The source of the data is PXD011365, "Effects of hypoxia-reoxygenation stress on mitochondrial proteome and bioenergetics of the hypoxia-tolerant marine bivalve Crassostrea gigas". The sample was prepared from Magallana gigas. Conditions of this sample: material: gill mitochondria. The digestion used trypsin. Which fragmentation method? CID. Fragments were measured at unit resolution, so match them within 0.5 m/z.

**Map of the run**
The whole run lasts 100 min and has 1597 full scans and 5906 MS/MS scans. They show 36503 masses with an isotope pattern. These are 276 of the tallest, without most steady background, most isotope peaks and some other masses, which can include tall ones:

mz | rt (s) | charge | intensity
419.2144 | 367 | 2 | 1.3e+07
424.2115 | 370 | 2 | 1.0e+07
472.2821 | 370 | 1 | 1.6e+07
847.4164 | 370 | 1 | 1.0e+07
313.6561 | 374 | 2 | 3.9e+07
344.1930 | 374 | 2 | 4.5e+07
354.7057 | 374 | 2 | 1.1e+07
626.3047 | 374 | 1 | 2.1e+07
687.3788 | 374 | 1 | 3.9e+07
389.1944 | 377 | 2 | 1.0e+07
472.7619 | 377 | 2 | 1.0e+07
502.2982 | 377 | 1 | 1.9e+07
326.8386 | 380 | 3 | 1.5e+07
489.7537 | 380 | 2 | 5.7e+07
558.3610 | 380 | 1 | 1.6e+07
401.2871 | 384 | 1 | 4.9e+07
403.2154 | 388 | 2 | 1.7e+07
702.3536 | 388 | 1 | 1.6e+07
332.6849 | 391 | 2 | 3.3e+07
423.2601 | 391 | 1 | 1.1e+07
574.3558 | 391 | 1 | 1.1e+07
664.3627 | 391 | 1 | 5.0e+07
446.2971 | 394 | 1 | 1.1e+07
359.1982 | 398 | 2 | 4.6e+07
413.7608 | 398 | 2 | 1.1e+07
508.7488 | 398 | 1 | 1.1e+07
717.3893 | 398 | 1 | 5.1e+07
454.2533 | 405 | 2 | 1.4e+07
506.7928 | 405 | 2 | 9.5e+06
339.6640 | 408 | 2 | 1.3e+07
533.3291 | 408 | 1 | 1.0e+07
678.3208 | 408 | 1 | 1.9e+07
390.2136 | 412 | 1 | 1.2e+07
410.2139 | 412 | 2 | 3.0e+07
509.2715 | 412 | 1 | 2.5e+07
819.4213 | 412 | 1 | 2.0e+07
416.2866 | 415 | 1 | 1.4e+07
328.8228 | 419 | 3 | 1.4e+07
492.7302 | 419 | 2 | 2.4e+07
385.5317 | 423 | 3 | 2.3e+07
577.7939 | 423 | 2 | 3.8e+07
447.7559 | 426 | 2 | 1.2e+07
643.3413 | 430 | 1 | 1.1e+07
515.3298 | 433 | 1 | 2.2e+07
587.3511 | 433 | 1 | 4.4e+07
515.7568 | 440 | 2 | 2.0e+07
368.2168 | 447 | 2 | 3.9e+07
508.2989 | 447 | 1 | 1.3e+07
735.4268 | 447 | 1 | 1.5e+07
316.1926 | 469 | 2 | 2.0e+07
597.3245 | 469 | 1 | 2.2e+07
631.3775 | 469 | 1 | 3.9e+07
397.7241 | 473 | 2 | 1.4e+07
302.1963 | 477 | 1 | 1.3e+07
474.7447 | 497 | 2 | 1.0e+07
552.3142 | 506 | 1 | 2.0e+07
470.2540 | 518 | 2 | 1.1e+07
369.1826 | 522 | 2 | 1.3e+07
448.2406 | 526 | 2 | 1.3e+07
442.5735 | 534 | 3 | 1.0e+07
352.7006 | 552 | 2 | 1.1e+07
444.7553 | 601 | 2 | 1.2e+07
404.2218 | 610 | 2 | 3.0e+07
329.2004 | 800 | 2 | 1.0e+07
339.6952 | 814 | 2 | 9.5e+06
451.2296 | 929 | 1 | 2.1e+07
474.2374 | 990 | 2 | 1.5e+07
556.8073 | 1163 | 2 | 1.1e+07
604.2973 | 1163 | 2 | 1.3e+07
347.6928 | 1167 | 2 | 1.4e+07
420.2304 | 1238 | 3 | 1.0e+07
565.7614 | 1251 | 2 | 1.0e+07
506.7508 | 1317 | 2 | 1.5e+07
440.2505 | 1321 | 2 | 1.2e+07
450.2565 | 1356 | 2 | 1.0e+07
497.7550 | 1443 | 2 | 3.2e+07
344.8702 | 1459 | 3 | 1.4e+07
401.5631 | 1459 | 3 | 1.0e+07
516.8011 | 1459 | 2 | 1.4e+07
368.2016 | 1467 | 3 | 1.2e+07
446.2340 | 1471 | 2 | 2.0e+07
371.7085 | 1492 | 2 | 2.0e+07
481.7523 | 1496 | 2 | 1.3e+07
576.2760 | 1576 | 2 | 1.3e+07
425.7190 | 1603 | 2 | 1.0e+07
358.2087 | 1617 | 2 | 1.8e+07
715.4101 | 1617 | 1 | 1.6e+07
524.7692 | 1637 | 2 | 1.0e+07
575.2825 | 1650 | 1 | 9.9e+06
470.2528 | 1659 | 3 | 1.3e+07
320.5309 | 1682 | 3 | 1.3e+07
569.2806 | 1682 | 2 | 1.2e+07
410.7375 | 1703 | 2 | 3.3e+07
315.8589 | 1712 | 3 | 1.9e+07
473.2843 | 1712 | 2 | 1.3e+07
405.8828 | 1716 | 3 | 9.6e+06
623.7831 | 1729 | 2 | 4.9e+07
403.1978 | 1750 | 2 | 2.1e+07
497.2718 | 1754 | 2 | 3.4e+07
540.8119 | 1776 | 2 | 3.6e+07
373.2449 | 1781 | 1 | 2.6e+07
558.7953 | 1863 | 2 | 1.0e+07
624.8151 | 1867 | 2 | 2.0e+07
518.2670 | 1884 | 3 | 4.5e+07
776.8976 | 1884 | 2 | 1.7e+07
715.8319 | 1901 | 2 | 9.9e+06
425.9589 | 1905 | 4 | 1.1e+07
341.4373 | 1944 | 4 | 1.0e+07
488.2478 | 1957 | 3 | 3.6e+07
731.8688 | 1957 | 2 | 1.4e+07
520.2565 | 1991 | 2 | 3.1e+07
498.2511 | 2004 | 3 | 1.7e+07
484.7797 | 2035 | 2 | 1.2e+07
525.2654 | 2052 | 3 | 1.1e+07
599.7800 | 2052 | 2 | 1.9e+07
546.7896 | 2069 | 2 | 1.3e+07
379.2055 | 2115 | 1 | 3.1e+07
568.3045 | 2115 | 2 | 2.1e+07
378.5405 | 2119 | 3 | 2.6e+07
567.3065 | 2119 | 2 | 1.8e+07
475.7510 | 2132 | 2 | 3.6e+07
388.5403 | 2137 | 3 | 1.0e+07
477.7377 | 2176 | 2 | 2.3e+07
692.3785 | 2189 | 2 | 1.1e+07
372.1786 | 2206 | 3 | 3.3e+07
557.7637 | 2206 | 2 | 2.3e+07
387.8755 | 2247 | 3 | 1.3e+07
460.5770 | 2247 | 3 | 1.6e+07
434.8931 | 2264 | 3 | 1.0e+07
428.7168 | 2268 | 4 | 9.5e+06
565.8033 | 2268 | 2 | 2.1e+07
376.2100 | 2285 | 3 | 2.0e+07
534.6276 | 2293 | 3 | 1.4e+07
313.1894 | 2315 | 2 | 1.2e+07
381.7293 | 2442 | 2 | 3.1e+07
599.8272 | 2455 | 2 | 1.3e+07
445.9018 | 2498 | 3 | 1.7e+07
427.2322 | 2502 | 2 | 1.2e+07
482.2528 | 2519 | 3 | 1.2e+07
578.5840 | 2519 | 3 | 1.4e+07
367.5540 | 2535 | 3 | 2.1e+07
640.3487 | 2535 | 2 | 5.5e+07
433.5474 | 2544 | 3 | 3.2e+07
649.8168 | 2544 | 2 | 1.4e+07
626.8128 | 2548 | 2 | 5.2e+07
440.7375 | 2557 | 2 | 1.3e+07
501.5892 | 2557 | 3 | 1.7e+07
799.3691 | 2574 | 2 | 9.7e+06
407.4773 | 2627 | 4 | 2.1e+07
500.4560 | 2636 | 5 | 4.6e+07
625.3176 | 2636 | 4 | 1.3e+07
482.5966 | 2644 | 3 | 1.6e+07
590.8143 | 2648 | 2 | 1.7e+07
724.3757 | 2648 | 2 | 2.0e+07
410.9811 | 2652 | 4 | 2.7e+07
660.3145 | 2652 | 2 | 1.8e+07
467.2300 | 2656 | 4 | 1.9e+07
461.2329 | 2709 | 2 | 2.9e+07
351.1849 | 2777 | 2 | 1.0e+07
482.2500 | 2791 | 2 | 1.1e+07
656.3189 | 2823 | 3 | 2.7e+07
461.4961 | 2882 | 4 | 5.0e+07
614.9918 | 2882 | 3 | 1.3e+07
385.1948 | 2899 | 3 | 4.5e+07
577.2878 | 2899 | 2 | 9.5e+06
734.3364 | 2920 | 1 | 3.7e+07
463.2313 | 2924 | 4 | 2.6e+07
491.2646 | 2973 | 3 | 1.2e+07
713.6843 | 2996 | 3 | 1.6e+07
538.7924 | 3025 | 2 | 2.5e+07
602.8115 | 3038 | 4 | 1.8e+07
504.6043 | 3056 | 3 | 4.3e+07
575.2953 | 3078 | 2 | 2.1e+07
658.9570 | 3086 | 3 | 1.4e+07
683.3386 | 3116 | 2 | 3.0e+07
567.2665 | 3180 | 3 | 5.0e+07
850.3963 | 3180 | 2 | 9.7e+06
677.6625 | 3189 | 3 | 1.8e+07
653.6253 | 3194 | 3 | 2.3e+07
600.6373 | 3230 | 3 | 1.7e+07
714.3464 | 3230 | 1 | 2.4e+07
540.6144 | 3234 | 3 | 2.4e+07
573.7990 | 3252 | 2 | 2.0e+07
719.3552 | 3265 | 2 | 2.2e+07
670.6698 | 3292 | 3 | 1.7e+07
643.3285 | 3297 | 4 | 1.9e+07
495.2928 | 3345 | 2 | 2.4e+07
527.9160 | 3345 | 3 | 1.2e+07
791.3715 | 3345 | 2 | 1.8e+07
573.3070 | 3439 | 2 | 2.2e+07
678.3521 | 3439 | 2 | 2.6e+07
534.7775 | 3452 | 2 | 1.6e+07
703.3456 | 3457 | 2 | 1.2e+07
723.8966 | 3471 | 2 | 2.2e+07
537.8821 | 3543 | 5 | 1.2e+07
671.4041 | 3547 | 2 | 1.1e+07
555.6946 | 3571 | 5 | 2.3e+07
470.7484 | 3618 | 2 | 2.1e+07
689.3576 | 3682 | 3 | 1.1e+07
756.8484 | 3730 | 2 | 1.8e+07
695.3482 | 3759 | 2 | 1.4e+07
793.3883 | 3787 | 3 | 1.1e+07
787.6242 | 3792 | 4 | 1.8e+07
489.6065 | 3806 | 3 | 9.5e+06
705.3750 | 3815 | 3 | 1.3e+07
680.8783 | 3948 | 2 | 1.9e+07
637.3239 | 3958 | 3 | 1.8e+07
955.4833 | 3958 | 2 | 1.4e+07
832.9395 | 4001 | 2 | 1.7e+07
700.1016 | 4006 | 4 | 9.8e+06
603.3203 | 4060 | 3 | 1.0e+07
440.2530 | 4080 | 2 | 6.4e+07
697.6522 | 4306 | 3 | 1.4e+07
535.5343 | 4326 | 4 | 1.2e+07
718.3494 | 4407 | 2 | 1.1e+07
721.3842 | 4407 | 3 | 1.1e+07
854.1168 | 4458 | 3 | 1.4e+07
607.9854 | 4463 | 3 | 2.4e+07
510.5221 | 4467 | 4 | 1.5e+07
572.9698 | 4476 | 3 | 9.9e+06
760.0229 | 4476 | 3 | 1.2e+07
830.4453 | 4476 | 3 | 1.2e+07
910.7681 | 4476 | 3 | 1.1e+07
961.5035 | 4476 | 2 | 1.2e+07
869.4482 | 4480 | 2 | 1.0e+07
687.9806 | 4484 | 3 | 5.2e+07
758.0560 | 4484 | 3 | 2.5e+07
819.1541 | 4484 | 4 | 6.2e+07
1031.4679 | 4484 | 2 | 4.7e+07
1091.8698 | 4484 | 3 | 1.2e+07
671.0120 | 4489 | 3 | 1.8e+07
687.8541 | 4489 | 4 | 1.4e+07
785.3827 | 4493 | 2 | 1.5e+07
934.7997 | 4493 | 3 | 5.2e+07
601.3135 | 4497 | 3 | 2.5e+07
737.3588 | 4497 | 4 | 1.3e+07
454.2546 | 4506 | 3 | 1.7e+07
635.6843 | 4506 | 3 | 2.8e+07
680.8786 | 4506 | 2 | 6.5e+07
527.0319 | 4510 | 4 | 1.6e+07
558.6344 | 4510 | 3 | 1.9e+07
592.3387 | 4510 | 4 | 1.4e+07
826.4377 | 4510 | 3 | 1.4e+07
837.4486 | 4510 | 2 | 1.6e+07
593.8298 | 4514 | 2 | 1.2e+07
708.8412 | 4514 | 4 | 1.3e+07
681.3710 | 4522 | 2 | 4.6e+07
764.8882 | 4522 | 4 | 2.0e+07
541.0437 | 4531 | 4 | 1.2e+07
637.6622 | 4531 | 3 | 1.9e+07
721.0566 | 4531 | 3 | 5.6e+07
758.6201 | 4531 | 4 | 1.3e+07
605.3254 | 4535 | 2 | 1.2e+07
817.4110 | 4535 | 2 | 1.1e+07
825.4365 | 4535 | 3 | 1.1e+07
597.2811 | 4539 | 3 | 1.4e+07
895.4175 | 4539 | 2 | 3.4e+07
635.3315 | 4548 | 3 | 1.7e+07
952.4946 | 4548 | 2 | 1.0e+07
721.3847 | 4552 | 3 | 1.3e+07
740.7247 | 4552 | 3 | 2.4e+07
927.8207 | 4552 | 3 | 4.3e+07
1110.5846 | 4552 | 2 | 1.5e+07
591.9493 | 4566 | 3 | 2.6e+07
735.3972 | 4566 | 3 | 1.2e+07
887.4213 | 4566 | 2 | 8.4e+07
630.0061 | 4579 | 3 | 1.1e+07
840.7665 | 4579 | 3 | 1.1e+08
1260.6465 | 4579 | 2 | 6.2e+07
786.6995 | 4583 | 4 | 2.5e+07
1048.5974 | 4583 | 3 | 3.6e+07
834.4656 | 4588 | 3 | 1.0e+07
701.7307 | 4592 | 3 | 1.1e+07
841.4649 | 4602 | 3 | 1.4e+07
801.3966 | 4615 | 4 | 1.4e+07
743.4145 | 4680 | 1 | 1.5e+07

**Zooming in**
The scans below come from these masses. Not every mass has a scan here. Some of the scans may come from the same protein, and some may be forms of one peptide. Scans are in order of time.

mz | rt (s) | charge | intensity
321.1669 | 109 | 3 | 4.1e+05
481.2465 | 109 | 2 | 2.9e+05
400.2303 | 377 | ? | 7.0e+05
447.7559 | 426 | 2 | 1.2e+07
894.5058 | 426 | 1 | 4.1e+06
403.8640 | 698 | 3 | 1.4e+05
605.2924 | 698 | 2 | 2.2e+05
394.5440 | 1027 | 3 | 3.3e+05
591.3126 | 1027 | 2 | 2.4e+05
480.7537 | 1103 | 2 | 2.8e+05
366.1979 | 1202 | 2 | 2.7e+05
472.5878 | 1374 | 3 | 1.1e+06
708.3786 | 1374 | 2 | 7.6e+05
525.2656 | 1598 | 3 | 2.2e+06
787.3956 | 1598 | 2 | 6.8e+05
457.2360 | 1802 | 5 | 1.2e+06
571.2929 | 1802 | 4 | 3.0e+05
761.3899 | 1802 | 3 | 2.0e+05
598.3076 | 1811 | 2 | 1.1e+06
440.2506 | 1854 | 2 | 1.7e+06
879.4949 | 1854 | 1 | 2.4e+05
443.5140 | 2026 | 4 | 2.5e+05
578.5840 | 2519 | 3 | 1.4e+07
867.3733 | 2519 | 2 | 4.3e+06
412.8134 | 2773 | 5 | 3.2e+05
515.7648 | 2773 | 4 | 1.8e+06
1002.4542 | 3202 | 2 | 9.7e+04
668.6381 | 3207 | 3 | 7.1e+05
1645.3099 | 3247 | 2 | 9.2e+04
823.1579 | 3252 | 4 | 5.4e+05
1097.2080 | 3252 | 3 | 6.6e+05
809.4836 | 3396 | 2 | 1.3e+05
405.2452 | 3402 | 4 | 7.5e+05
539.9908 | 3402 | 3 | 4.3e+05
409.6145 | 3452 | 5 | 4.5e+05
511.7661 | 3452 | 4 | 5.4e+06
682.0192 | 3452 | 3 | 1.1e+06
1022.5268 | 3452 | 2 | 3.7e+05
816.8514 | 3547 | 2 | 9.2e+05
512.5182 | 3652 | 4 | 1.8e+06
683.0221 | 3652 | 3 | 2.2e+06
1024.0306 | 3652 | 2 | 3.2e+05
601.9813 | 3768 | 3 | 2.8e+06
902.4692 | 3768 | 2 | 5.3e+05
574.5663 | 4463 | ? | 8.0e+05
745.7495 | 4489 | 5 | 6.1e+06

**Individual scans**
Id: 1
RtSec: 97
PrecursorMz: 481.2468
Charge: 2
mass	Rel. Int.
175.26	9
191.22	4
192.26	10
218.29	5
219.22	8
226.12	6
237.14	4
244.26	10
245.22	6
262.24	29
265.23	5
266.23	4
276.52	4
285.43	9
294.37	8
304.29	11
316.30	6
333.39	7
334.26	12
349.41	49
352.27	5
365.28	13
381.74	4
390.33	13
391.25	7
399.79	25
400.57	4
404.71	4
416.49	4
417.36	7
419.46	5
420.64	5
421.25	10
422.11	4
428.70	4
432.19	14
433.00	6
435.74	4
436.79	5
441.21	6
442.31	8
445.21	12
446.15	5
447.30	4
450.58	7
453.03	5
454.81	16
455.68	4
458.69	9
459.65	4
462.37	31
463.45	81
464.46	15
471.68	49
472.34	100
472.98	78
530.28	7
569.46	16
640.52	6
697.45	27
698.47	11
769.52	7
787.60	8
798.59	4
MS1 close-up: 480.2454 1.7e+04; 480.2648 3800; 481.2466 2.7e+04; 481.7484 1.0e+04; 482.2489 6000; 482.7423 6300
Interpreted peaks: 175.26 -> y1, 304.29 -> y2, 569.46 -> y4, 285.43 -> y4^2, 697.45 -> y6, 349.41 -> y6^2, 798.59 -> y7, 399.79 -> y7^2, 265.23 -> b2, 530.28 -> b5, 787.60 -> b7, 769.52 -> b7-H2O, 237.14 -> a2, 294.37 -> a3, 365.28 -> a4, 472.34 -> parent-H2O^2, 698.47 -> y6 isotope
Best candidate: YTGAHKER (0.99)
From: Tubulin polymerization-promoting protein family member 3 (A0A8W8MKL6, Magallana gigas)

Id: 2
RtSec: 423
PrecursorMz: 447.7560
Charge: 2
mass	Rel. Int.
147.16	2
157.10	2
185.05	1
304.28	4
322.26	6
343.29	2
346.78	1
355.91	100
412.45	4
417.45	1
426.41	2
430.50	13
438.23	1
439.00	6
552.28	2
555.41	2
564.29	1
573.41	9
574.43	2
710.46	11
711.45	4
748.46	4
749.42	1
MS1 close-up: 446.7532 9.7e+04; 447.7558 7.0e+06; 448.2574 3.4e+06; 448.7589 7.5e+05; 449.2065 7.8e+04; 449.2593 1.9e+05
Interpreted peaks: 147.16 -> y1, 343.29 -> y3, 573.41 -> y5, 710.46 -> y6, 355.91 -> y6^2, 412.45 -> y7^2, 322.26 -> b3, 552.28 -> b5, 748.46 -> b7, 555.41 -> y5-H2O, 304.28 -> b3-H2O, 157.10 -> a2, 439.00 -> parent-H2O^2, 574.43 -> y5 isotope, 711.45 -> y6 isotope, 749.42 -> b7 isotope
Best candidate: AIHETPVK (0.99)
From: Uncharacterized protein (A0A8W8M9S3, Magallana gigas)

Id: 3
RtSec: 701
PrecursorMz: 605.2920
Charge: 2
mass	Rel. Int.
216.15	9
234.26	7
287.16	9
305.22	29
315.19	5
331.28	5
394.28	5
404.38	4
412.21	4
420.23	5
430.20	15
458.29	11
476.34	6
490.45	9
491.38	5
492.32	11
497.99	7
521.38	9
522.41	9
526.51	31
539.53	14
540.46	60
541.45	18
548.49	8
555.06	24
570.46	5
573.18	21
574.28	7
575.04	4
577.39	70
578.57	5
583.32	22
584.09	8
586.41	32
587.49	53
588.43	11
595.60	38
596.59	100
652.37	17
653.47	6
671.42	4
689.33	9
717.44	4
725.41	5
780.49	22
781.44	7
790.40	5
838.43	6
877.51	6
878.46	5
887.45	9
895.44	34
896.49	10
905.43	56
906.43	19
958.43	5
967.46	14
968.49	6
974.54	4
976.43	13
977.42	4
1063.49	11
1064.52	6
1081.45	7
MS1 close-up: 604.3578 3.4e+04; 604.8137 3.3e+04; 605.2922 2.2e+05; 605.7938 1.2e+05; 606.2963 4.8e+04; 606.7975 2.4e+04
Interpreted peaks: 234.26 -> y2, 305.22 -> y3, 420.23 -> y4, 521.38 -> y5, 652.37 -> y6, 780.49 -> y7, 895.44 -> y8, 526.51 -> y10^2, 555.06 -> y11^2, 216.15 -> b3, 315.19 -> b4, 430.20 -> b5, 689.33 -> b7, 790.40 -> b8, 905.43 -> b9, 976.43 -> b10, 1063.49 -> b11, 412.21 -> b5-H2O, 671.42 -> b7-H2O, 887.45 -> b9-H2O, 958.43 -> b10-H2O, 287.16 -> a4 or y3-H2O, 596.59 -> parent-H2O^2, 653.47 -> y6 isotope, 781.44 -> y7 isotope, 896.49 -> y8 isotope, 906.43 -> b9 isotope, 1064.52 -> b11 isotope
Best candidate: TGGVDKMTDASK (0.99)
From: Tubulin polymerization-promoting protein family member 3 (A0A8W8MKL6, Magallana gigas)

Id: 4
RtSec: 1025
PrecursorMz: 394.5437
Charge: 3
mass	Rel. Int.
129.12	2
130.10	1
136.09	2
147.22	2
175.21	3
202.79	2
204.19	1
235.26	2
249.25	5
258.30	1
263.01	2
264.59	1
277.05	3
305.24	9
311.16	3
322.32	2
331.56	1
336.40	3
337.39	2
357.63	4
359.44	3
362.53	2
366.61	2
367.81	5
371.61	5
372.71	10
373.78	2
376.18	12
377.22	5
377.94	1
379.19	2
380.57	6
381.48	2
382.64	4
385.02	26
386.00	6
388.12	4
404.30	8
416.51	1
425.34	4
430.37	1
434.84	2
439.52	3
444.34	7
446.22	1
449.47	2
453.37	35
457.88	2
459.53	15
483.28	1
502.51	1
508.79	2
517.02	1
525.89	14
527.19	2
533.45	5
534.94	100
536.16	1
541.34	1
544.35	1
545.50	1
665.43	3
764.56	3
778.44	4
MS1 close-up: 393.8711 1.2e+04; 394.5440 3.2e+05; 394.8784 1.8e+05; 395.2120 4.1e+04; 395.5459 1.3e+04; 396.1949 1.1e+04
Interpreted peaks: 147.22 -> y1, 305.24 -> y3, 404.30 -> y4, 533.45 -> y5, 453.37 -> y8^2, 534.94 -> y9^2, 778.44 -> b6, 439.52 -> b7^2, 525.89 -> y9-H2O^2, 249.25 -> a2, 136.09 -> immonium Y
Best candidate: IYRESEVTGK (0.98)
From: Cytochrome b5 (CGI_10015463, K1QK18, Magallana gigas)

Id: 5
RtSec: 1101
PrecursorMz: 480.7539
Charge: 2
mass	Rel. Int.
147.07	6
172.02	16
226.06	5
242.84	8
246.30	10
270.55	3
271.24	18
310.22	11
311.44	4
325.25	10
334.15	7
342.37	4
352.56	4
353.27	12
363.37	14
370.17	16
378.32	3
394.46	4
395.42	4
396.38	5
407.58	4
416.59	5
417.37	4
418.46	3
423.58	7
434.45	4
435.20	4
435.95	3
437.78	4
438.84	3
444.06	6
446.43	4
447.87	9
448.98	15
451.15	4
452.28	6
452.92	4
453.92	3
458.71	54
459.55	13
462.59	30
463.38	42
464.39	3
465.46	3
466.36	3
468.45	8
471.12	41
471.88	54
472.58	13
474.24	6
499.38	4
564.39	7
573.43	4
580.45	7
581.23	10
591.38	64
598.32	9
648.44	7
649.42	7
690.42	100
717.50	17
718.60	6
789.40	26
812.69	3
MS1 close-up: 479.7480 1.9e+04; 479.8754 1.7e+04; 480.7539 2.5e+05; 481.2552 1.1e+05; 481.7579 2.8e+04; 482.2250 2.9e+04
Interpreted peaks: 147.07 -> y1, 363.37 -> y3, 591.38 -> y5, 690.42 -> y6, 789.40 -> y7, 172.02 -> b2, 271.24 -> b3, 370.17 -> b4, 499.38 -> b5, 598.32 -> b6, 573.43 -> y5-H2O, 353.27 -> b4-NH3, 580.45 -> b6-H2O, 581.23 -> b6-NH3, 471.88 -> parent-H2O^2
Best candidate: GNVVEVSEK (0.99)
From: Protein SPEC3 (CGI_10012791, K1PXD1, Magallana gigas)

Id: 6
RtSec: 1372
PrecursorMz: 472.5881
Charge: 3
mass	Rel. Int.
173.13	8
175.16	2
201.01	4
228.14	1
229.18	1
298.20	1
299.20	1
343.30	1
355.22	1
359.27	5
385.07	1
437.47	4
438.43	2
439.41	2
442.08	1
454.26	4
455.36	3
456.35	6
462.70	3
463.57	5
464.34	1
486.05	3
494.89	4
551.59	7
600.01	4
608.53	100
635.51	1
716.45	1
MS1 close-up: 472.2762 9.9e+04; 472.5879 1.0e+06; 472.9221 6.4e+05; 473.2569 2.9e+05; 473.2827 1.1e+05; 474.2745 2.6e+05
Interpreted peaks: 437.47 -> y7^2, 494.89 -> y8^2, 551.59 -> y9^2, 608.53 -> y10^2, 201.01 -> b2, 173.13 -> a2
Best candidate: SINLDNKEQVQK (0.90)
From: Tubulin polymerization-promoting protein family member 3 (A0A8W8MKL6, Magallana gigas)

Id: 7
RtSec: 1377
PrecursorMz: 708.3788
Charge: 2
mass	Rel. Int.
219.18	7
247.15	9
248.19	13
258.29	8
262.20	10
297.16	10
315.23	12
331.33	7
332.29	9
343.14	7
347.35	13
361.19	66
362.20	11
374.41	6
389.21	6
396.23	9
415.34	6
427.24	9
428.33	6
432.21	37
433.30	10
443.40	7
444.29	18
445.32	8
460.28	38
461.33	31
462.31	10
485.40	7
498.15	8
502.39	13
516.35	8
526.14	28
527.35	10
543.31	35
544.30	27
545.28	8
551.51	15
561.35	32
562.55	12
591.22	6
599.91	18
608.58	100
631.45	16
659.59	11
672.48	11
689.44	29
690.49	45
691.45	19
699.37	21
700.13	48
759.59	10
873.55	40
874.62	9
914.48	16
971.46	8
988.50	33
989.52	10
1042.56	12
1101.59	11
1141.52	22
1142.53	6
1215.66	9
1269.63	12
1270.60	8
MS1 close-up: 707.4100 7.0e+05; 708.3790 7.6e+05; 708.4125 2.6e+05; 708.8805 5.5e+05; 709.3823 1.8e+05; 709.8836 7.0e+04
Interpreted peaks: 374.41 -> y3, 502.39 -> y4, 631.45 -> y5, 759.59 -> y6, 873.55 -> y7, 988.50 -> y8, 1101.59 -> y9, 551.51 -> y9^2, 1215.66 -> y10, 608.58 -> y10^2, 315.23 -> b3, 543.31 -> b5, 914.48 -> b8, 1042.56 -> b9, 1141.52 -> b10, 1269.63 -> b11, 258.29 -> y2-NH3, 485.40 -> y4-NH3, 971.46 -> y8-NH3, 297.16 -> b3-H2O, 699.37 -> parent-H2O^2, 874.62 -> y7 isotope, 989.52 -> y8 isotope, 1142.53 -> b10 isotope, 1270.60 -> b11 isotope
Best candidate: SINLDNKEQVQK (0.99)
From: Tubulin polymerization-promoting protein family member 3 (A0A8W8MKL6, Magallana gigas)

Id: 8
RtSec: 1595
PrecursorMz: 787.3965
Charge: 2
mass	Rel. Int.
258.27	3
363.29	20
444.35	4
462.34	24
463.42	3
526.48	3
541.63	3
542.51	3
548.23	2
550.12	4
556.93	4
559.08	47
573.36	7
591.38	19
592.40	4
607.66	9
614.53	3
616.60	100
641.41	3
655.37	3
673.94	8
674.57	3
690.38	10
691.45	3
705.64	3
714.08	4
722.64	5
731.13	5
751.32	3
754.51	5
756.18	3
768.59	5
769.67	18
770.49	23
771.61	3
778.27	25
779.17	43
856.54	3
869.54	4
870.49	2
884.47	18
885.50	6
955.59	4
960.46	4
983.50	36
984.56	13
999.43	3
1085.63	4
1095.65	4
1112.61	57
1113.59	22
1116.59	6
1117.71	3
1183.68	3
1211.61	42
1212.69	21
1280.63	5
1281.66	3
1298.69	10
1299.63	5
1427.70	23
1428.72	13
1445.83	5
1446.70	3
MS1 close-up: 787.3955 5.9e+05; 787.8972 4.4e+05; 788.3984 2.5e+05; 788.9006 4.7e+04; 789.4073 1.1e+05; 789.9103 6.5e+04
Relative to scan 5, this peptide measures about 613.29 Da heavier. Shared peaks include scan 5's y3, y5 and y6. Moved by the same mass: scan 5's b3 to 884.47 (b8 here), b4 to 983.50 (b9 here), b5 to 1112.61 (b10 here), b6 to 1211.61 (b11 here).
Interpreted peaks: 363.29 -> y3, 462.34 -> y4, 591.38 -> y5, 690.38 -> y6, 960.46 -> y9, 1116.59 -> y10, 559.08 -> y10^2, 616.60 -> y11^2, 673.94 -> y12^2, 884.47 -> b8, 983.50 -> b9, 1112.61 -> b10, 1211.61 -> b11, 1298.69 -> b12, 1427.70 -> b13, 258.27 -> y2-H2O, 444.35 -> y4-H2O, 573.36 -> y5-H2O, 1095.65 -> b10-NH3, 1280.63 -> b12-H2O, 856.54 -> a8, 955.59 -> a9, 1183.68 -> a11, 778.27 -> parent-H2O^2, 463.42 -> y4 isotope, 592.40 -> y5 isotope, 691.45 -> y6 isotope, 984.56 -> b9 isotope, 1113.59 -> b10 isotope, 1117.71 -> y10 isotope, 1212.69 -> b11 isotope, 1299.63 -> b12 isotope, 1428.72 -> b13 isotope
Best candidate: INDDRGNVVEVSEK (0.99)
From: Protein SPEC3 (CGI_10012791, K1PXD1, Magallana gigas)

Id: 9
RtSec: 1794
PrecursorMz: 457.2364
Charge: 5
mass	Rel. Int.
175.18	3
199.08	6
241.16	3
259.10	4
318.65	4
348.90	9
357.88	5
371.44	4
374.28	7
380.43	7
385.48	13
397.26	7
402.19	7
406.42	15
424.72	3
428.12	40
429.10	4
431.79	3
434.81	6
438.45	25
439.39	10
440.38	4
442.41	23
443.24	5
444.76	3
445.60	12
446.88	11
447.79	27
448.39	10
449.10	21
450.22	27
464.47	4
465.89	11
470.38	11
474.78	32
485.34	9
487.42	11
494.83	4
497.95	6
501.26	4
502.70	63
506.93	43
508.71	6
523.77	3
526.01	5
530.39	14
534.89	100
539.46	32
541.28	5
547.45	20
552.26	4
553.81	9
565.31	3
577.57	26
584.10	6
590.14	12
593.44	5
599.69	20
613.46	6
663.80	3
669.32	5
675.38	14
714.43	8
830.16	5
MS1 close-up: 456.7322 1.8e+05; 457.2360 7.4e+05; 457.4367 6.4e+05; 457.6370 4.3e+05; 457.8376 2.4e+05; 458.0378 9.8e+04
Interpreted peaks: 374.28 -> y3, 487.42 -> y4, 577.57 -> y10^2, 385.48 -> y10^3, 428.12 -> y11^3, 465.89 -> y12^3, 259.10 -> b2, 565.31 -> b9^2, 553.81 -> b14^3, 470.38 -> y4-NH3, 241.16 -> b2-H2O, 675.38 -> b17^3 or y17^3
Best candidate: [Acetyl]-SEEKKDEIKPESSEHINLK (0.95)
From: Ubiquitin-like domain-containing protein (A0A8W8L807, Magallana gigas)

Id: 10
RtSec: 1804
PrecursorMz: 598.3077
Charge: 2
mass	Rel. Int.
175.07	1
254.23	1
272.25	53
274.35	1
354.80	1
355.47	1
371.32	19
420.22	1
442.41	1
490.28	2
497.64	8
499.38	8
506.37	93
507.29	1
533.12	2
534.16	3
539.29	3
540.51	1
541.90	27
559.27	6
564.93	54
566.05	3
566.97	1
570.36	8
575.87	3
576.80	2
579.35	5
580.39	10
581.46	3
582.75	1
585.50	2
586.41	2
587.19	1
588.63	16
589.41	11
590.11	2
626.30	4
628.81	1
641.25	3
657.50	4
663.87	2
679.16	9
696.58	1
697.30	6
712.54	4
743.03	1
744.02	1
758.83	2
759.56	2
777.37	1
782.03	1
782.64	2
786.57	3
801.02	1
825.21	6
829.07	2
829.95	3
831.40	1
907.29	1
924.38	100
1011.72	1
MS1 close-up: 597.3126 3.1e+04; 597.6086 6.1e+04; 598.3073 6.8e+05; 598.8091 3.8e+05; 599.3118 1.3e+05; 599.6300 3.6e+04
Interpreted peaks: 272.25 -> y2, 371.32 -> y3, 499.38 -> y4, 570.36 -> y5, 657.50 -> y6, 786.57 -> y7, 506.37 -> y9^2, 541.90 -> y10^2, 539.29 -> b5, 626.30 -> b6, 697.30 -> b7, 924.38 -> b9
Best candidate: [Acetyl]-AAPQESAQVPR (0.99)
From: UBC core domain-containing protein (CGI_10015460, K1RBM7, Magallana gigas)

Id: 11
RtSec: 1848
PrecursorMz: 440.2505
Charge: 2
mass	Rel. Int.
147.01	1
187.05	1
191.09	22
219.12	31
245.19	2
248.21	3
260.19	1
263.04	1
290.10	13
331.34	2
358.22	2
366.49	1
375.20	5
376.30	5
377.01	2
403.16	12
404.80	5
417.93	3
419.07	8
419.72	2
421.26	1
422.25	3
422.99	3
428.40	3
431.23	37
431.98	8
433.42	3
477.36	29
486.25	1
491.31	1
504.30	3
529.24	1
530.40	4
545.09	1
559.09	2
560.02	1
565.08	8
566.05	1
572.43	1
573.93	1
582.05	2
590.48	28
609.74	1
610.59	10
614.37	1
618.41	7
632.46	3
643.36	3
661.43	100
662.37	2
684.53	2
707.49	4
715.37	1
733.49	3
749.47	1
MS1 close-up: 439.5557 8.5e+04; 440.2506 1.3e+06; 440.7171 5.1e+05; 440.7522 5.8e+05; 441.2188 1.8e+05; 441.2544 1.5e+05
Interpreted peaks: 248.21 -> y2, 376.30 -> y3, 477.36 -> y4, 590.48 -> y5, 661.43 -> y6, 404.80 -> y7^2, 219.12 -> b2, 290.10 -> b3, 403.16 -> b4, 504.30 -> b5, 632.46 -> b6, 733.49 -> b7, 358.22 -> y3-H2O, 643.36 -> y6-H2O, 191.09 -> a2, 375.20 -> a4, 431.23 -> parent-H2O^2, 662.37 -> y6 isotope
Best candidate: AFALTQTK (0.99)
From: Tubulin polymerization-promoting protein family member 3 (A0A8W8MKL6, Magallana gigas)

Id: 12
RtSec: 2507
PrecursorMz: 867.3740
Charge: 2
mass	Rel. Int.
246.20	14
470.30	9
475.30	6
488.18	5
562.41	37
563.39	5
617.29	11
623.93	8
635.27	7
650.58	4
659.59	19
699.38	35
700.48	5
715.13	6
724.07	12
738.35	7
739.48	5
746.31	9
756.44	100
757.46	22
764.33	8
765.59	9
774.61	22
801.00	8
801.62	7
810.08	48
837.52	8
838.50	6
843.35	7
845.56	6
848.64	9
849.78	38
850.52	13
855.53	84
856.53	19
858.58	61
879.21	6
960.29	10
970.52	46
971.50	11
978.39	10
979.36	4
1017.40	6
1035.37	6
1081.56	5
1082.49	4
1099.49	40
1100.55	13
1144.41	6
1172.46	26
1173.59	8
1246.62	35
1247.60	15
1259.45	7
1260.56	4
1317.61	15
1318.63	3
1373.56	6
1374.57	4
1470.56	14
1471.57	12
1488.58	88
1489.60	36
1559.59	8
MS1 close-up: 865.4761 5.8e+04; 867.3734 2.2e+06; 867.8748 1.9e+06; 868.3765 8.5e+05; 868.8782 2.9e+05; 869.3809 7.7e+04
Interpreted peaks: 246.20 -> y2, 475.30 -> y4, 562.41 -> y5, 699.38 -> y6, 756.44 -> y7, 855.53 -> y8, 970.52 -> y9, 1099.49 -> y10, 1246.62 -> y11, 623.93 -> y11^2, 1317.61 -> y12, 659.59 -> y12^2, 724.07 -> y13^2, 774.61 -> y14^2, 810.08 -> y15^2, 488.18 -> b5, 635.27 -> b6, 764.33 -> b7, 978.39 -> b9, 1035.37 -> b10, 1172.46 -> b11, 1259.45 -> b12, 1373.56 -> b13, 1488.58 -> b14, 1559.59 -> b15, 738.35 -> y7-H2O, 837.52 -> y8-H2O, 1081.56 -> y10-H2O, 765.59 -> y14-H2O^2, 801.00 -> y15-H2O^2, 470.30 -> b5-H2O, 617.29 -> b6-H2O, 746.31 -> b7-H2O, 1017.40 -> b10-H2O, 1470.56 -> b14-H2O, 858.58 -> parent-H2O^2, 563.39 -> y5 isotope, 700.48 -> y6 isotope, 757.46 -> y7 isotope, 856.53 -> y8 isotope, 971.50 -> y9 isotope, 979.36 -> b9 isotope, 1100.55 -> y10 isotope, 1173.59 -> b11 isotope, 1247.60 -> y11 isotope, 1260.56 -> b12 isotope, 1318.63 -> y12 isotope, 1374.57 -> b13 isotope, 1489.60 -> b14 isotope
Best candidate: DATEAFEDVGHSNDAR (0.99)
From: Cytochrome b5 (CGI_10015463, K1QK18, Magallana gigas)

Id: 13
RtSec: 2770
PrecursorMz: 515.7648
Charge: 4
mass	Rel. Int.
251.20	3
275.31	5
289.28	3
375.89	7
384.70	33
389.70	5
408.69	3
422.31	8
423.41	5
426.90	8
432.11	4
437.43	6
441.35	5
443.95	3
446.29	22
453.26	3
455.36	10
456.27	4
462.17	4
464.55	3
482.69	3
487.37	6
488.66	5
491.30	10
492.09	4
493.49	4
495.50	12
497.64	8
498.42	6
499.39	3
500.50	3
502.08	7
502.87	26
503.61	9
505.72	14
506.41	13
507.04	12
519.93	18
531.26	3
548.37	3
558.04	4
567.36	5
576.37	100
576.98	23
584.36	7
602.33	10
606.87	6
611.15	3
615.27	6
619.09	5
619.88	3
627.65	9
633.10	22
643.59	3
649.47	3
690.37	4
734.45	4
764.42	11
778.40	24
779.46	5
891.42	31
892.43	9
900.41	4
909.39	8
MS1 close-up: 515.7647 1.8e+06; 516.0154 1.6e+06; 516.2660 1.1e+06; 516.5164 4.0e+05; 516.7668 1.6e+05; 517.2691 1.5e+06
Interpreted peaks: 275.31 -> y2, 602.33 -> y5, 491.30 -> y8^2, 519.93 -> y9^2, 576.37 -> y10^2, 384.70 -> y10^3, 422.31 -> y11^3, 455.36 -> b7^2, 615.27 -> b5-H2O, 891.42 -> b7-H2O, 502.87 -> b8-H2O^2, 633.10 -> y11^2 or b5, 778.40 -> b13^2 or b6-H2O
Best candidate: ELM[Oxidation]KDYLIGELHPDDKK (0.99)
From: Cytochrome b5 (CGI_10015463, K1QK18, Magallana gigas)

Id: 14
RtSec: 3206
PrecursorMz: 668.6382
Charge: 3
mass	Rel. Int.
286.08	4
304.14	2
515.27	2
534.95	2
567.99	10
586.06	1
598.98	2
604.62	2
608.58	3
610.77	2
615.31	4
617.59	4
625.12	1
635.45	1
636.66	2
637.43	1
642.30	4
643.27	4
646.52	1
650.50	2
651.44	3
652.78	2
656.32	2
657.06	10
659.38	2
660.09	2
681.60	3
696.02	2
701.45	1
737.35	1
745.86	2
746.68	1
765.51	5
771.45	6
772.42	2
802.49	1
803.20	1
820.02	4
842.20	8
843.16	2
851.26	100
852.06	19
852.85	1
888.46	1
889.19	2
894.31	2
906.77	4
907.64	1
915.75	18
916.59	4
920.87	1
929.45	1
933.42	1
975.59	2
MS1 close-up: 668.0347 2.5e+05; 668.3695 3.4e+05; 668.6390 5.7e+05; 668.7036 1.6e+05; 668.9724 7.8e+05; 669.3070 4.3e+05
Interpreted peaks: 642.30 -> y5, 975.59 -> y8, 851.26 -> y14^2, 567.99 -> y14^3, 915.75 -> y15^2, 304.14 -> b3, 515.27 -> b9^2, 617.59 -> b11^2, 286.08 -> b3-H2O, 615.31 -> a6
Best candidate: SSEPLERDDGFENFYAK (0.99)
From: Uncharacterized protein (A0A8W8KRH6, Magallana gigas)

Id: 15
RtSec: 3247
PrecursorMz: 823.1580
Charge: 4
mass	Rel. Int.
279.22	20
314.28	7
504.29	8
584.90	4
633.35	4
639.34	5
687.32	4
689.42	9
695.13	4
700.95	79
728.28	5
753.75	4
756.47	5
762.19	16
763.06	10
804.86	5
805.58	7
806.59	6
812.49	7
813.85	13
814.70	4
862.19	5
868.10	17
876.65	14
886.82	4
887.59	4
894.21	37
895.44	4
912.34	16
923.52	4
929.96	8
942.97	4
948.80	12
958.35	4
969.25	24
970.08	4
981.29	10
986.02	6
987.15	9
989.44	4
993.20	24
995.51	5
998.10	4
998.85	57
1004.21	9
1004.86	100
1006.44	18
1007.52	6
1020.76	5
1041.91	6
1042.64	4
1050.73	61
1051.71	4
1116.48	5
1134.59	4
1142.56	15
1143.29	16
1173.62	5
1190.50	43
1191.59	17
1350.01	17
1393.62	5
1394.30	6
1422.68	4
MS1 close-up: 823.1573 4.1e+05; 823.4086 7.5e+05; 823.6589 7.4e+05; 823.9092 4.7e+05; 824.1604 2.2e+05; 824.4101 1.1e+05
Interpreted peaks: 279.22 -> y2, 504.29 -> y5, 689.42 -> y7, 1006.44 -> y10, 1190.50 -> y12, 314.28 -> b3, 876.65 -> b17^2, 912.34 -> b18^2, 969.25 -> b19^2, 1050.73 -> b20^2, 1142.56 -> b22^2, 1393.62 -> b27^2, 989.44 -> y10-NH3, 1173.62 -> y12-NH3, 1007.52 -> y10 isotope, 1191.59 -> y12 isotope
Best candidate: NAQPGTVIHPGQPQVQVANYPSPGYGQGPAPY (0.90)
From: Cysteine and tyrosine-rich protein 1 (A0A8W8HYN1, Magallana gigas)

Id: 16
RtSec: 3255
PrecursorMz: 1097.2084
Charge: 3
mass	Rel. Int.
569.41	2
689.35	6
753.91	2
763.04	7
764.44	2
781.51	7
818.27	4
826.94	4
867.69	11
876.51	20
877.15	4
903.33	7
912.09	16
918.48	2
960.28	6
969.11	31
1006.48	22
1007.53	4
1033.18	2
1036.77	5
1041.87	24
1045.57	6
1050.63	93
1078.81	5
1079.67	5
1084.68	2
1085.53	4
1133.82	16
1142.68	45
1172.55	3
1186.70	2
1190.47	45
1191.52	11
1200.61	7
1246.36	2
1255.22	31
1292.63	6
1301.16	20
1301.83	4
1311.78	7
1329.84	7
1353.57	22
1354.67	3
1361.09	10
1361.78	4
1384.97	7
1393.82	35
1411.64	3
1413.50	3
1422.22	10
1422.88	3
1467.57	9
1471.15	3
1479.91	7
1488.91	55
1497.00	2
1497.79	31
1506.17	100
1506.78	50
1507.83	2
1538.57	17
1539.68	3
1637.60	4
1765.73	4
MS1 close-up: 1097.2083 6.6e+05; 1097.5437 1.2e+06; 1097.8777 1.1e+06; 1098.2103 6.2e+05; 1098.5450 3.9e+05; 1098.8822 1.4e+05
Same neutral mass as scan 15, in a different charge state and at about the same time. Recurring here: that scan's b18^2, b19^2, b20^2, b22^2, b27^2, y7, y10 and y12.
Interpreted peaks: 689.35 -> y7, 1006.48 -> y10, 1190.47 -> y12, 1353.57 -> y13, 1467.57 -> y14, 1538.57 -> y15, 1637.60 -> y16, 1765.73 -> y17, 1255.22 -> y24^2, 1311.78 -> y25^2, 1361.09 -> y26^2, 1411.64 -> y27^2, 1488.91 -> y29^2, 781.51 -> b8, 918.48 -> b9, 1200.61 -> b12, 763.04 -> b15^2, 826.94 -> b16^2, 876.51 -> b17^2, 912.09 -> b18^2, 969.11 -> b19^2, 1050.63 -> b20^2, 1142.68 -> b22^2, 1301.16 -> b25^2, 1329.84 -> b26^2, 1393.82 -> b27^2, 1422.22 -> b28^2, 1506.17 -> b30^2, 867.69 -> b17-H2O^2, 1041.87 -> b20-H2O^2 or b20-NH3^2, 1133.82 -> b22-H2O^2 or b22-NH3^2, 1007.53 -> y10 isotope, 1191.52 -> y12 isotope, 1354.67 -> y13 isotope, 1539.68 -> y15 isotope
Best candidate: NAQPGTVIHPGQPQVQVANYPSPGYGQGPAPY (0.99)
From: Cysteine and tyrosine-rich protein 1 (A0A8W8HYN1, Magallana gigas)

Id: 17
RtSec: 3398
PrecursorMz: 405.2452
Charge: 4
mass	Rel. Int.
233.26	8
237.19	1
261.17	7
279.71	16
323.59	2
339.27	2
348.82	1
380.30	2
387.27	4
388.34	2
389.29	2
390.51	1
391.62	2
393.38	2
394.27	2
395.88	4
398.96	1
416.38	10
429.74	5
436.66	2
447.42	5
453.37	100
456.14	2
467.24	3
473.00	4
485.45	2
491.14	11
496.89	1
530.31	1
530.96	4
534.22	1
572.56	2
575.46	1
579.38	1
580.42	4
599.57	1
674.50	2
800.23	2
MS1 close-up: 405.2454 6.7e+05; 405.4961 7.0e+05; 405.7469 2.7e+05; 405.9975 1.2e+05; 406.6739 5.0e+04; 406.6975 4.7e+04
Interpreted peaks: 416.38 -> y8^2, 473.00 -> y9^2, 453.37 -> y13^3, 491.14 -> y14^3, 261.17 -> b2, 447.42 -> b4, 674.50 -> b6, 530.96 -> b10^2, 233.26 -> a2
Best candidate: FLADKVIASDLGIKK (0.99)
From: Tubulin polymerization-promoting protein family member 3 (A0A8W8MKL6, Magallana gigas)

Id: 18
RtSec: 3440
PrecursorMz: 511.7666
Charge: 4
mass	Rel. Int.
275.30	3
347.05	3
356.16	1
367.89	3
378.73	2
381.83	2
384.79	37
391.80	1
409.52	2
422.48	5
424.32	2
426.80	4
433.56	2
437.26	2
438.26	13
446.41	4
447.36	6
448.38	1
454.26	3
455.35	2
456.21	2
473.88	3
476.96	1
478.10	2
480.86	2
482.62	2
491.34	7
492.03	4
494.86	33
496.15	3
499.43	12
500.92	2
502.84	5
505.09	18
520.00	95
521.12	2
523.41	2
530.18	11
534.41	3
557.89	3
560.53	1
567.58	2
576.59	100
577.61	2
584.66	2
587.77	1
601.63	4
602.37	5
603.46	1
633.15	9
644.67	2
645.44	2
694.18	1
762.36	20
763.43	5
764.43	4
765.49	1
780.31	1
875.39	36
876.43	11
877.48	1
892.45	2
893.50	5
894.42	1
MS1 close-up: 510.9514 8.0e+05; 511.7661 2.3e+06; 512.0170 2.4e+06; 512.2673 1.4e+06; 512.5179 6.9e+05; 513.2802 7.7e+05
Relative to scan 13, this peptide measures about 15.99 Da lighter. Shared peaks include scan 13's y2, y5, y8^2, y9^2, y10^2 and y10^3.
Interpreted peaks: 275.30 -> y2, 505.09 -> y4, 602.37 -> y5, 491.34 -> y8^2, 520.00 -> y9^2, 576.59 -> y10^2, 384.79 -> y10^3, 633.15 -> y11^2, 893.50 -> b7, 762.36 -> b6-H2O, 875.39 -> b7-H2O, 438.26 -> b7-H2O^2, 494.86 -> b8-H2O^2, 603.46 -> y5 isotope, 876.43 -> b7-H2O isotope, 894.42 -> b7 isotope
Best candidate: ELMKDYLIGELHPDDKK (0.99)
From: Cytochrome b5 (CGI_10015463, K1QK18, Magallana gigas)

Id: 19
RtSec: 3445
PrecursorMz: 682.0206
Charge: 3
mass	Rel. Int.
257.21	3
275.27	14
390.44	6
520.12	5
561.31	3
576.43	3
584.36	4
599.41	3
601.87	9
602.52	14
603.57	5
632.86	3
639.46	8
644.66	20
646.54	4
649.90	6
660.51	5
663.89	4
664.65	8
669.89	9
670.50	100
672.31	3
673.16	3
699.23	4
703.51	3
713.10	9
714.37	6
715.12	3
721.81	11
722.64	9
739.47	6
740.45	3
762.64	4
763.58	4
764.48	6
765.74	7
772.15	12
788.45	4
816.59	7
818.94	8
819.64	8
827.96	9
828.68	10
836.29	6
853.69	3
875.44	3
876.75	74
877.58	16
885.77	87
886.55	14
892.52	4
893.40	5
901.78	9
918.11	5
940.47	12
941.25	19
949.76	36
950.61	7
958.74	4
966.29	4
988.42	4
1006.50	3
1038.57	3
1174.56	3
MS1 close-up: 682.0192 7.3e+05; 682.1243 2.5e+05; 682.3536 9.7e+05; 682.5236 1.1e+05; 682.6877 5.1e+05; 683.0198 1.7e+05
The same neutral mass as scan 18, at another charge and at about the same time. The peaks in common include scan 18's b7, y2, y5, y10^2 and y11^2.
Interpreted peaks: 275.27 -> y2, 602.52 -> y5, 739.47 -> y6, 1038.57 -> y9, 576.43 -> y10^2, 632.86 -> y11^2, 714.37 -> y12^2, 772.15 -> y13^2, 901.78 -> y15^2, 893.40 -> b7, 1006.50 -> b8, 721.81 -> b12^2, 827.96 -> b14^2, 885.77 -> b15^2, 949.76 -> b16^2, 257.21 -> y2-H2O, 584.36 -> y5-H2O, 599.41 -> b5-H2O, 875.44 -> b7-H2O, 644.66 -> b11-H2O^2, 713.10 -> b12-H2O^2, 876.75 -> b15-H2O^2, 940.47 -> b16-H2O^2, 603.57 -> y5 isotope, 740.45 -> y6 isotope
Best candidate: ELMKDYLIGELHPDDKK (0.99)
From: Cytochrome b5 (CGI_10015463, K1QK18, Magallana gigas)

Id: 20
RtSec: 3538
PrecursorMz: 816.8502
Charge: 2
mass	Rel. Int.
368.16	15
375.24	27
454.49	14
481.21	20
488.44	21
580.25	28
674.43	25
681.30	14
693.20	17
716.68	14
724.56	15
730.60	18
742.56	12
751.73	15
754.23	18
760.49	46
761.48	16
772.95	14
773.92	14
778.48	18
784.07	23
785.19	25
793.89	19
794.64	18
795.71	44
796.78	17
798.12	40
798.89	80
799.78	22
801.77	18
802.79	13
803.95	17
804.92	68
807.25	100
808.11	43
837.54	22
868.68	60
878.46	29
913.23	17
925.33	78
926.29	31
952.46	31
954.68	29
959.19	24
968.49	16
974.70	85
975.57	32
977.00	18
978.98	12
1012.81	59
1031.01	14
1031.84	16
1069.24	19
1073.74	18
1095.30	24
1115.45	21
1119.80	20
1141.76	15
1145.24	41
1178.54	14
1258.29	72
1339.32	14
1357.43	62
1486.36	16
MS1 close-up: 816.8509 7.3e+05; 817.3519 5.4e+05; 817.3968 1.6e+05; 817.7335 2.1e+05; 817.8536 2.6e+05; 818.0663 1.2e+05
Interpreted peaks: 375.24 -> y3, 488.44 -> y4, 674.43 -> y6, 837.54 -> y7, 952.46 -> y8, 1115.45 -> y9, 716.68 -> y12^2, 760.49 -> y13^2, 681.30 -> b6, 959.19 -> b8, 1145.24 -> b10, 1258.29 -> b11, 1357.43 -> b12, 1486.36 -> b13, 1339.32 -> b12-H2O
Best candidate: [Acetyl]-ASSDDYDYDALVEK (0.99)
From: Tubulin polymerization-promoting protein family member 3 (A0A8W8MKL6, Magallana gigas)

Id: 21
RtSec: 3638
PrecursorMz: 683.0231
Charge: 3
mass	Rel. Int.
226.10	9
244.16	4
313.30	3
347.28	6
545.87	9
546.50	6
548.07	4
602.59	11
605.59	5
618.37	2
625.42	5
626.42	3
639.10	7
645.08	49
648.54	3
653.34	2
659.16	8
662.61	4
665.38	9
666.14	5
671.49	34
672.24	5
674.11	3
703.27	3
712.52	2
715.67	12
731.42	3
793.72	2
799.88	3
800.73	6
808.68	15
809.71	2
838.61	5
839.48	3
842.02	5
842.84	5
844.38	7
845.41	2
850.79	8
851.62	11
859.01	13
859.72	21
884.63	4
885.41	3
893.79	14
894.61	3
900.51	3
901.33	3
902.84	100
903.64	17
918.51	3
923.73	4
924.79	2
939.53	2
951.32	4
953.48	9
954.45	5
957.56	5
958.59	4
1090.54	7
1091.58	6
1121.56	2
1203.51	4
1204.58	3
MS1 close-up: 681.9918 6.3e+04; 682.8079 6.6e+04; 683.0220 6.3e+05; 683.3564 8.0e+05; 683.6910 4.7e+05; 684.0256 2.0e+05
Interpreted peaks: 347.28 -> y3, 625.42 -> y5, 953.48 -> y8, 1090.54 -> y9, 545.87 -> y9^2, 602.59 -> y10^2, 659.16 -> y11^2, 715.67 -> y12^2, 808.68 -> y13^2, 859.01 -> y14^2, 902.84 -> y15^2, 645.08 -> y16^3, 244.16 -> b2, 618.37 -> b5, 731.42 -> b6, 844.38 -> b7, 957.56 -> b8, 900.51 -> b15^2, 226.10 -> b2-H2O, 939.53 -> b8-H2O, 893.79 -> y15-H2O^2 or y15-NH3^2, 626.42 -> y5 isotope, 845.41 -> b7 isotope, 954.45 -> y8 isotope, 1091.58 -> y9 isotope
Best candidate: DKSTWLIIHDNVYDVTK (0.99)
From: Cytochrome b5 (CGI_10015463, K1QK18, Magallana gigas)

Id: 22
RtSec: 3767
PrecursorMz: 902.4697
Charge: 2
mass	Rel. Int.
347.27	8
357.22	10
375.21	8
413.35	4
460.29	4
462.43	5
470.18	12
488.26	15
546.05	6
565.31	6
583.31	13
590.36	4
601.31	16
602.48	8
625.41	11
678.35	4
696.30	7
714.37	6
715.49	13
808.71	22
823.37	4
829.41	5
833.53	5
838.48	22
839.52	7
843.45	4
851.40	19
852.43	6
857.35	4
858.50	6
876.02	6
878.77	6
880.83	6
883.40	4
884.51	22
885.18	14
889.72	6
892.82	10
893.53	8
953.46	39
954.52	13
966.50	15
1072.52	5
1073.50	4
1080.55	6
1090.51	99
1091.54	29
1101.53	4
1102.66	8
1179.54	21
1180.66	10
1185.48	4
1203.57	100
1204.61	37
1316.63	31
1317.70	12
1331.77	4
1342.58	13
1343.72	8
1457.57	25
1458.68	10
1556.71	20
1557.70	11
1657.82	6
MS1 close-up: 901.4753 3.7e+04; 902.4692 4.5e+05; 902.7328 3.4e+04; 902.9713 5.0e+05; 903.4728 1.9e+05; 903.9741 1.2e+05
Relative to scan 21, this peptide measures about 243.12 Da lighter. The peaks in common include that scan's y5, y8, y9, y12^2 and y13^2. Moved by the same mass: that scan's b5 to 375.21 (b3 here), b6 to 488.26 (b4 here), b7 to 601.31 (b5 here), b8 to 714.37 (b6 here).
Interpreted peaks: 625.41 -> y5, 838.48 -> y7, 953.46 -> y8, 1090.51 -> y9, 1203.57 -> y10, 1316.63 -> y11, 715.49 -> y12^2, 808.71 -> y13^2, 375.21 -> b3, 488.26 -> b4, 601.31 -> b5, 714.37 -> b6, 851.40 -> b7, 966.50 -> b8, 1080.55 -> b9, 1179.54 -> b10, 590.36 -> b10^2, 1342.58 -> b11, 1457.57 -> b12, 1556.71 -> b13, 1657.82 -> b14, 829.41 -> b14^2, 1072.52 -> y9-H2O, 1185.48 -> y10-H2O, 357.22 -> b3-H2O, 470.18 -> b4-H2O, 583.31 -> b5-H2O, 696.30 -> b6-H2O, 833.53 -> b7-H2O, 460.29 -> a4, 823.37 -> a7, 893.53 -> parent-H2O^2, 839.52 -> y7 isotope, 852.43 -> b7 isotope, 954.52 -> y8 isotope, 1091.54 -> y9 isotope, 1180.66 -> b10 isotope, 1204.61 -> y10 isotope, 1317.70 -> y11 isotope, 1343.72 -> b11 isotope, 1458.68 -> b12 isotope, 1557.70 -> b13 isotope
Best candidate: STWLIIHDNVYDVTK (0.99)
From: Cytochrome b5 (CGI_10015463, K1QK18, Magallana gigas)

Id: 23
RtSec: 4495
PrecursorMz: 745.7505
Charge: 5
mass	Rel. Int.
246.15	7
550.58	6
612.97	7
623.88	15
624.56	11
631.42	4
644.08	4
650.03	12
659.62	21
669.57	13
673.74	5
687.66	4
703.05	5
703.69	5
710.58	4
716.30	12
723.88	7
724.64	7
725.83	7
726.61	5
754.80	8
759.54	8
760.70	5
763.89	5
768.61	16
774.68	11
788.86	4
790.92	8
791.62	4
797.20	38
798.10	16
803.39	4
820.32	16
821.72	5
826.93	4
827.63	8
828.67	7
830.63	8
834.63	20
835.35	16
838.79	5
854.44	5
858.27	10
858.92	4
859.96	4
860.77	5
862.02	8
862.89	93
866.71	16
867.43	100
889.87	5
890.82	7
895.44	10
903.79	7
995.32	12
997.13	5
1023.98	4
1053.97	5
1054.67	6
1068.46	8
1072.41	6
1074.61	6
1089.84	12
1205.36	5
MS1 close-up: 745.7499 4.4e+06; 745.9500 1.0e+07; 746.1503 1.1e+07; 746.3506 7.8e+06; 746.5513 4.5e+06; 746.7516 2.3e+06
Against scan 12, the neutral mass is about 1990.98 Da heavier. Shared peaks include that scan's y2, y11^2, y12^2, y13^2 and y14^2.
Interpreted peaks: 246.15 -> y2, 623.88 -> y11^2, 659.62 -> y12^2, 723.88 -> y13^2, 774.68 -> y14^2, 650.03 -> y18^3, 716.30 -> y20^3, 834.63 -> y23^3, 867.43 -> b8, 669.57 -> b12^2, 854.44 -> b15^2, 1053.97 -> b19^2, 1089.84 -> b20^2
Best candidate: FLEEHPGGEEVLLEQAGRDATEAFEDVGHSNDAR (0.90)
From: Cytochrome b5 (CGI_10015463, K1QK18, Magallana gigas)

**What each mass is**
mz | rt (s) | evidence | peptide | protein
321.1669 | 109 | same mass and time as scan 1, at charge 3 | YTGAHKER | Tubulin polymerization-promoting protein family member 3 (A0A8W8MKL6)
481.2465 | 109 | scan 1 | YTGAHKER | Tubulin polymerization-promoting protein family member 3 (A0A8W8MKL6)
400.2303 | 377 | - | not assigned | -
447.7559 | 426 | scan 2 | AIHETPVK | Uncharacterized protein (A0A8W8M9S3)
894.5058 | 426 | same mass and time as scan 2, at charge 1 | AIHETPVK | Uncharacterized protein (A0A8W8M9S3)
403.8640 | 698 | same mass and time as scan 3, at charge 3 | TGGVDKMTDASK | Tubulin polymerization-promoting protein family member 3 (A0A8W8MKL6)
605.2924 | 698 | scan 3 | TGGVDKMTDASK | Tubulin polymerization-promoting protein family member 3 (A0A8W8MKL6)
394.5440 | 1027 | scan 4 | IYRESEVTGK | Cytochrome b5 (K1QK18)
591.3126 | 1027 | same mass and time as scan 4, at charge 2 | IYRESEVTGK | Cytochrome b5 (K1QK18)
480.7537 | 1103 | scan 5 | GNVVEVSEK | Protein SPEC3 (K1PXD1)
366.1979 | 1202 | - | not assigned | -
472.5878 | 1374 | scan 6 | SINLDNKEQVQK | Tubulin polymerization-promoting protein family member 3 (A0A8W8MKL6)
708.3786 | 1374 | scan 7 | SINLDNKEQVQK | Tubulin polymerization-promoting protein family member 3 (A0A8W8MKL6)
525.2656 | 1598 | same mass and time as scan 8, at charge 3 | INDDRGNVVEVSEK | Protein SPEC3 (K1PXD1)
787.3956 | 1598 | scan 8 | INDDRGNVVEVSEK | Protein SPEC3 (K1PXD1)
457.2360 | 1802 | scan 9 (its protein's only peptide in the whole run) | [Acetyl]-SEEKKDEIKPESSEHINLK | Ubiquitin-like domain-containing protein (A0A8W8L807) (rests on one peptide)
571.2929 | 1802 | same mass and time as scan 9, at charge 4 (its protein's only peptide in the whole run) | [Acetyl]-SEEKKDEIKPESSEHINLK | Ubiquitin-like domain-containing protein (A0A8W8L807) (rests on one peptide)
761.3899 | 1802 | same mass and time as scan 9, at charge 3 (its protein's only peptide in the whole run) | [Acetyl]-SEEKKDEIKPESSEHINLK | Ubiquitin-like domain-containing protein (A0A8W8L807) (rests on one peptide)
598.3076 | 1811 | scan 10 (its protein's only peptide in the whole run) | [Acetyl]-AAPQESAQVPR | UBC core domain-containing protein (K1RBM7) (rests on one peptide)
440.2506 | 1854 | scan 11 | AFALTQTK | Tubulin polymerization-promoting protein family member 3 (A0A8W8MKL6)
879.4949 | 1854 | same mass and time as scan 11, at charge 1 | AFALTQTK | Tubulin polymerization-promoting protein family member 3 (A0A8W8MKL6)
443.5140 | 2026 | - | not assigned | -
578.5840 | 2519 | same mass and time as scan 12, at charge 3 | DATEAFEDVGHSNDAR | Cytochrome b5 (K1QK18)
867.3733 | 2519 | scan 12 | DATEAFEDVGHSNDAR | Cytochrome b5 (K1QK18)
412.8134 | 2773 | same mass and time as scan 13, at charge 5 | ELM[Oxidation]KDYLIGELHPDDKK | Cytochrome b5 (K1QK18)
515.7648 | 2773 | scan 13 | ELM[Oxidation]KDYLIGELHPDDKK | Cytochrome b5 (K1QK18)
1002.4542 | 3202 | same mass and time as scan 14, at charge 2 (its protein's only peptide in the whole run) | SSEPLERDDGFENFYAK | Uncharacterized protein (A0A8W8KRH6) (rests on one peptide)
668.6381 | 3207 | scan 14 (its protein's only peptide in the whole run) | SSEPLERDDGFENFYAK | Uncharacterized protein (A0A8W8KRH6) (rests on one peptide)
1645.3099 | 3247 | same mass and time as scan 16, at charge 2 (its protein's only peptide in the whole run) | NAQPGTVIHPGQPQVQVANYPSPGYGQGPAPY | Cysteine and tyrosine-rich protein 1 (A0A8W8HYN1) (rests on one peptide)
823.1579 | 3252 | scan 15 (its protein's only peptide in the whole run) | NAQPGTVIHPGQPQVQVANYPSPGYGQGPAPY | Cysteine and tyrosine-rich protein 1 (A0A8W8HYN1) (rests on one peptide)
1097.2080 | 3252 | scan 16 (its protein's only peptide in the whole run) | NAQPGTVIHPGQPQVQVANYPSPGYGQGPAPY | Cysteine and tyrosine-rich protein 1 (A0A8W8HYN1) (rests on one peptide)
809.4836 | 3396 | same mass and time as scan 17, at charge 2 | FLADKVIASDLGIKK | Tubulin polymerization-promoting protein family member 3 (A0A8W8MKL6)
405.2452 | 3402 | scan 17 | FLADKVIASDLGIKK | Tubulin polymerization-promoting protein family member 3 (A0A8W8MKL6)
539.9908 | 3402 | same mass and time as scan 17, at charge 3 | FLADKVIASDLGIKK | Tubulin polymerization-promoting protein family member 3 (A0A8W8MKL6)
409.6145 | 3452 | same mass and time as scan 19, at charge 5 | ELMKDYLIGELHPDDKK | Cytochrome b5 (K1QK18)
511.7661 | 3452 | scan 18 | ELMKDYLIGELHPDDKK | Cytochrome b5 (K1QK18)
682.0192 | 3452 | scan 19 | ELMKDYLIGELHPDDKK | Cytochrome b5 (K1QK18)
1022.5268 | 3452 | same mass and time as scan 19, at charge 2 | ELMKDYLIGELHPDDKK | Cytochrome b5 (K1QK18)
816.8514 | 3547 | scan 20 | [Acetyl]-ASSDDYDYDALVEK | Tubulin polymerization-promoting protein family member 3 (A0A8W8MKL6)
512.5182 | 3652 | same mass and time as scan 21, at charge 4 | DKSTWLIIHDNVYDVTK | Cytochrome b5 (K1QK18)
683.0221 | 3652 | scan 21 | DKSTWLIIHDNVYDVTK | Cytochrome b5 (K1QK18)
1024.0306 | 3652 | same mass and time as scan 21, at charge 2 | DKSTWLIIHDNVYDVTK | Cytochrome b5 (K1QK18)
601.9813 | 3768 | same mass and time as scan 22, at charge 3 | STWLIIHDNVYDVTK | Cytochrome b5 (K1QK18)
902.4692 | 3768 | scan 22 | STWLIIHDNVYDVTK | Cytochrome b5 (K1QK18)
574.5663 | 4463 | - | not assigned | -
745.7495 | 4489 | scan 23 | FLEEHPGGEEVLLEQAGRDATEAFEDVGHSNDAR | Cytochrome b5 (K1QK18)

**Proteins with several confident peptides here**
- Scans 1, 3, 6, 7, 11, 17 and 20: 6 peptides of Tubulin polymerization-promoting protein family member 3 (A0A8W8MKL6, Magallana gigas). These scans cover residues 46-59, 62-69, 110-121, 146-160 and 166-185 of its 220 residues.
- Scans 4, 12, 13, 18, 19, 21, 22 and 23: 6 peptides of Cytochrome b5 (CGI_10015463, K1QK18, Magallana gigas). These scans cover residues 6-15 and 17-84 of its 139 residues.
- Scans 5 and 8: 2 peptides of Protein SPEC3 (CGI_10012791, K1PXD1, Magallana gigas). These scans cover residues 13-26 of its 144 residues.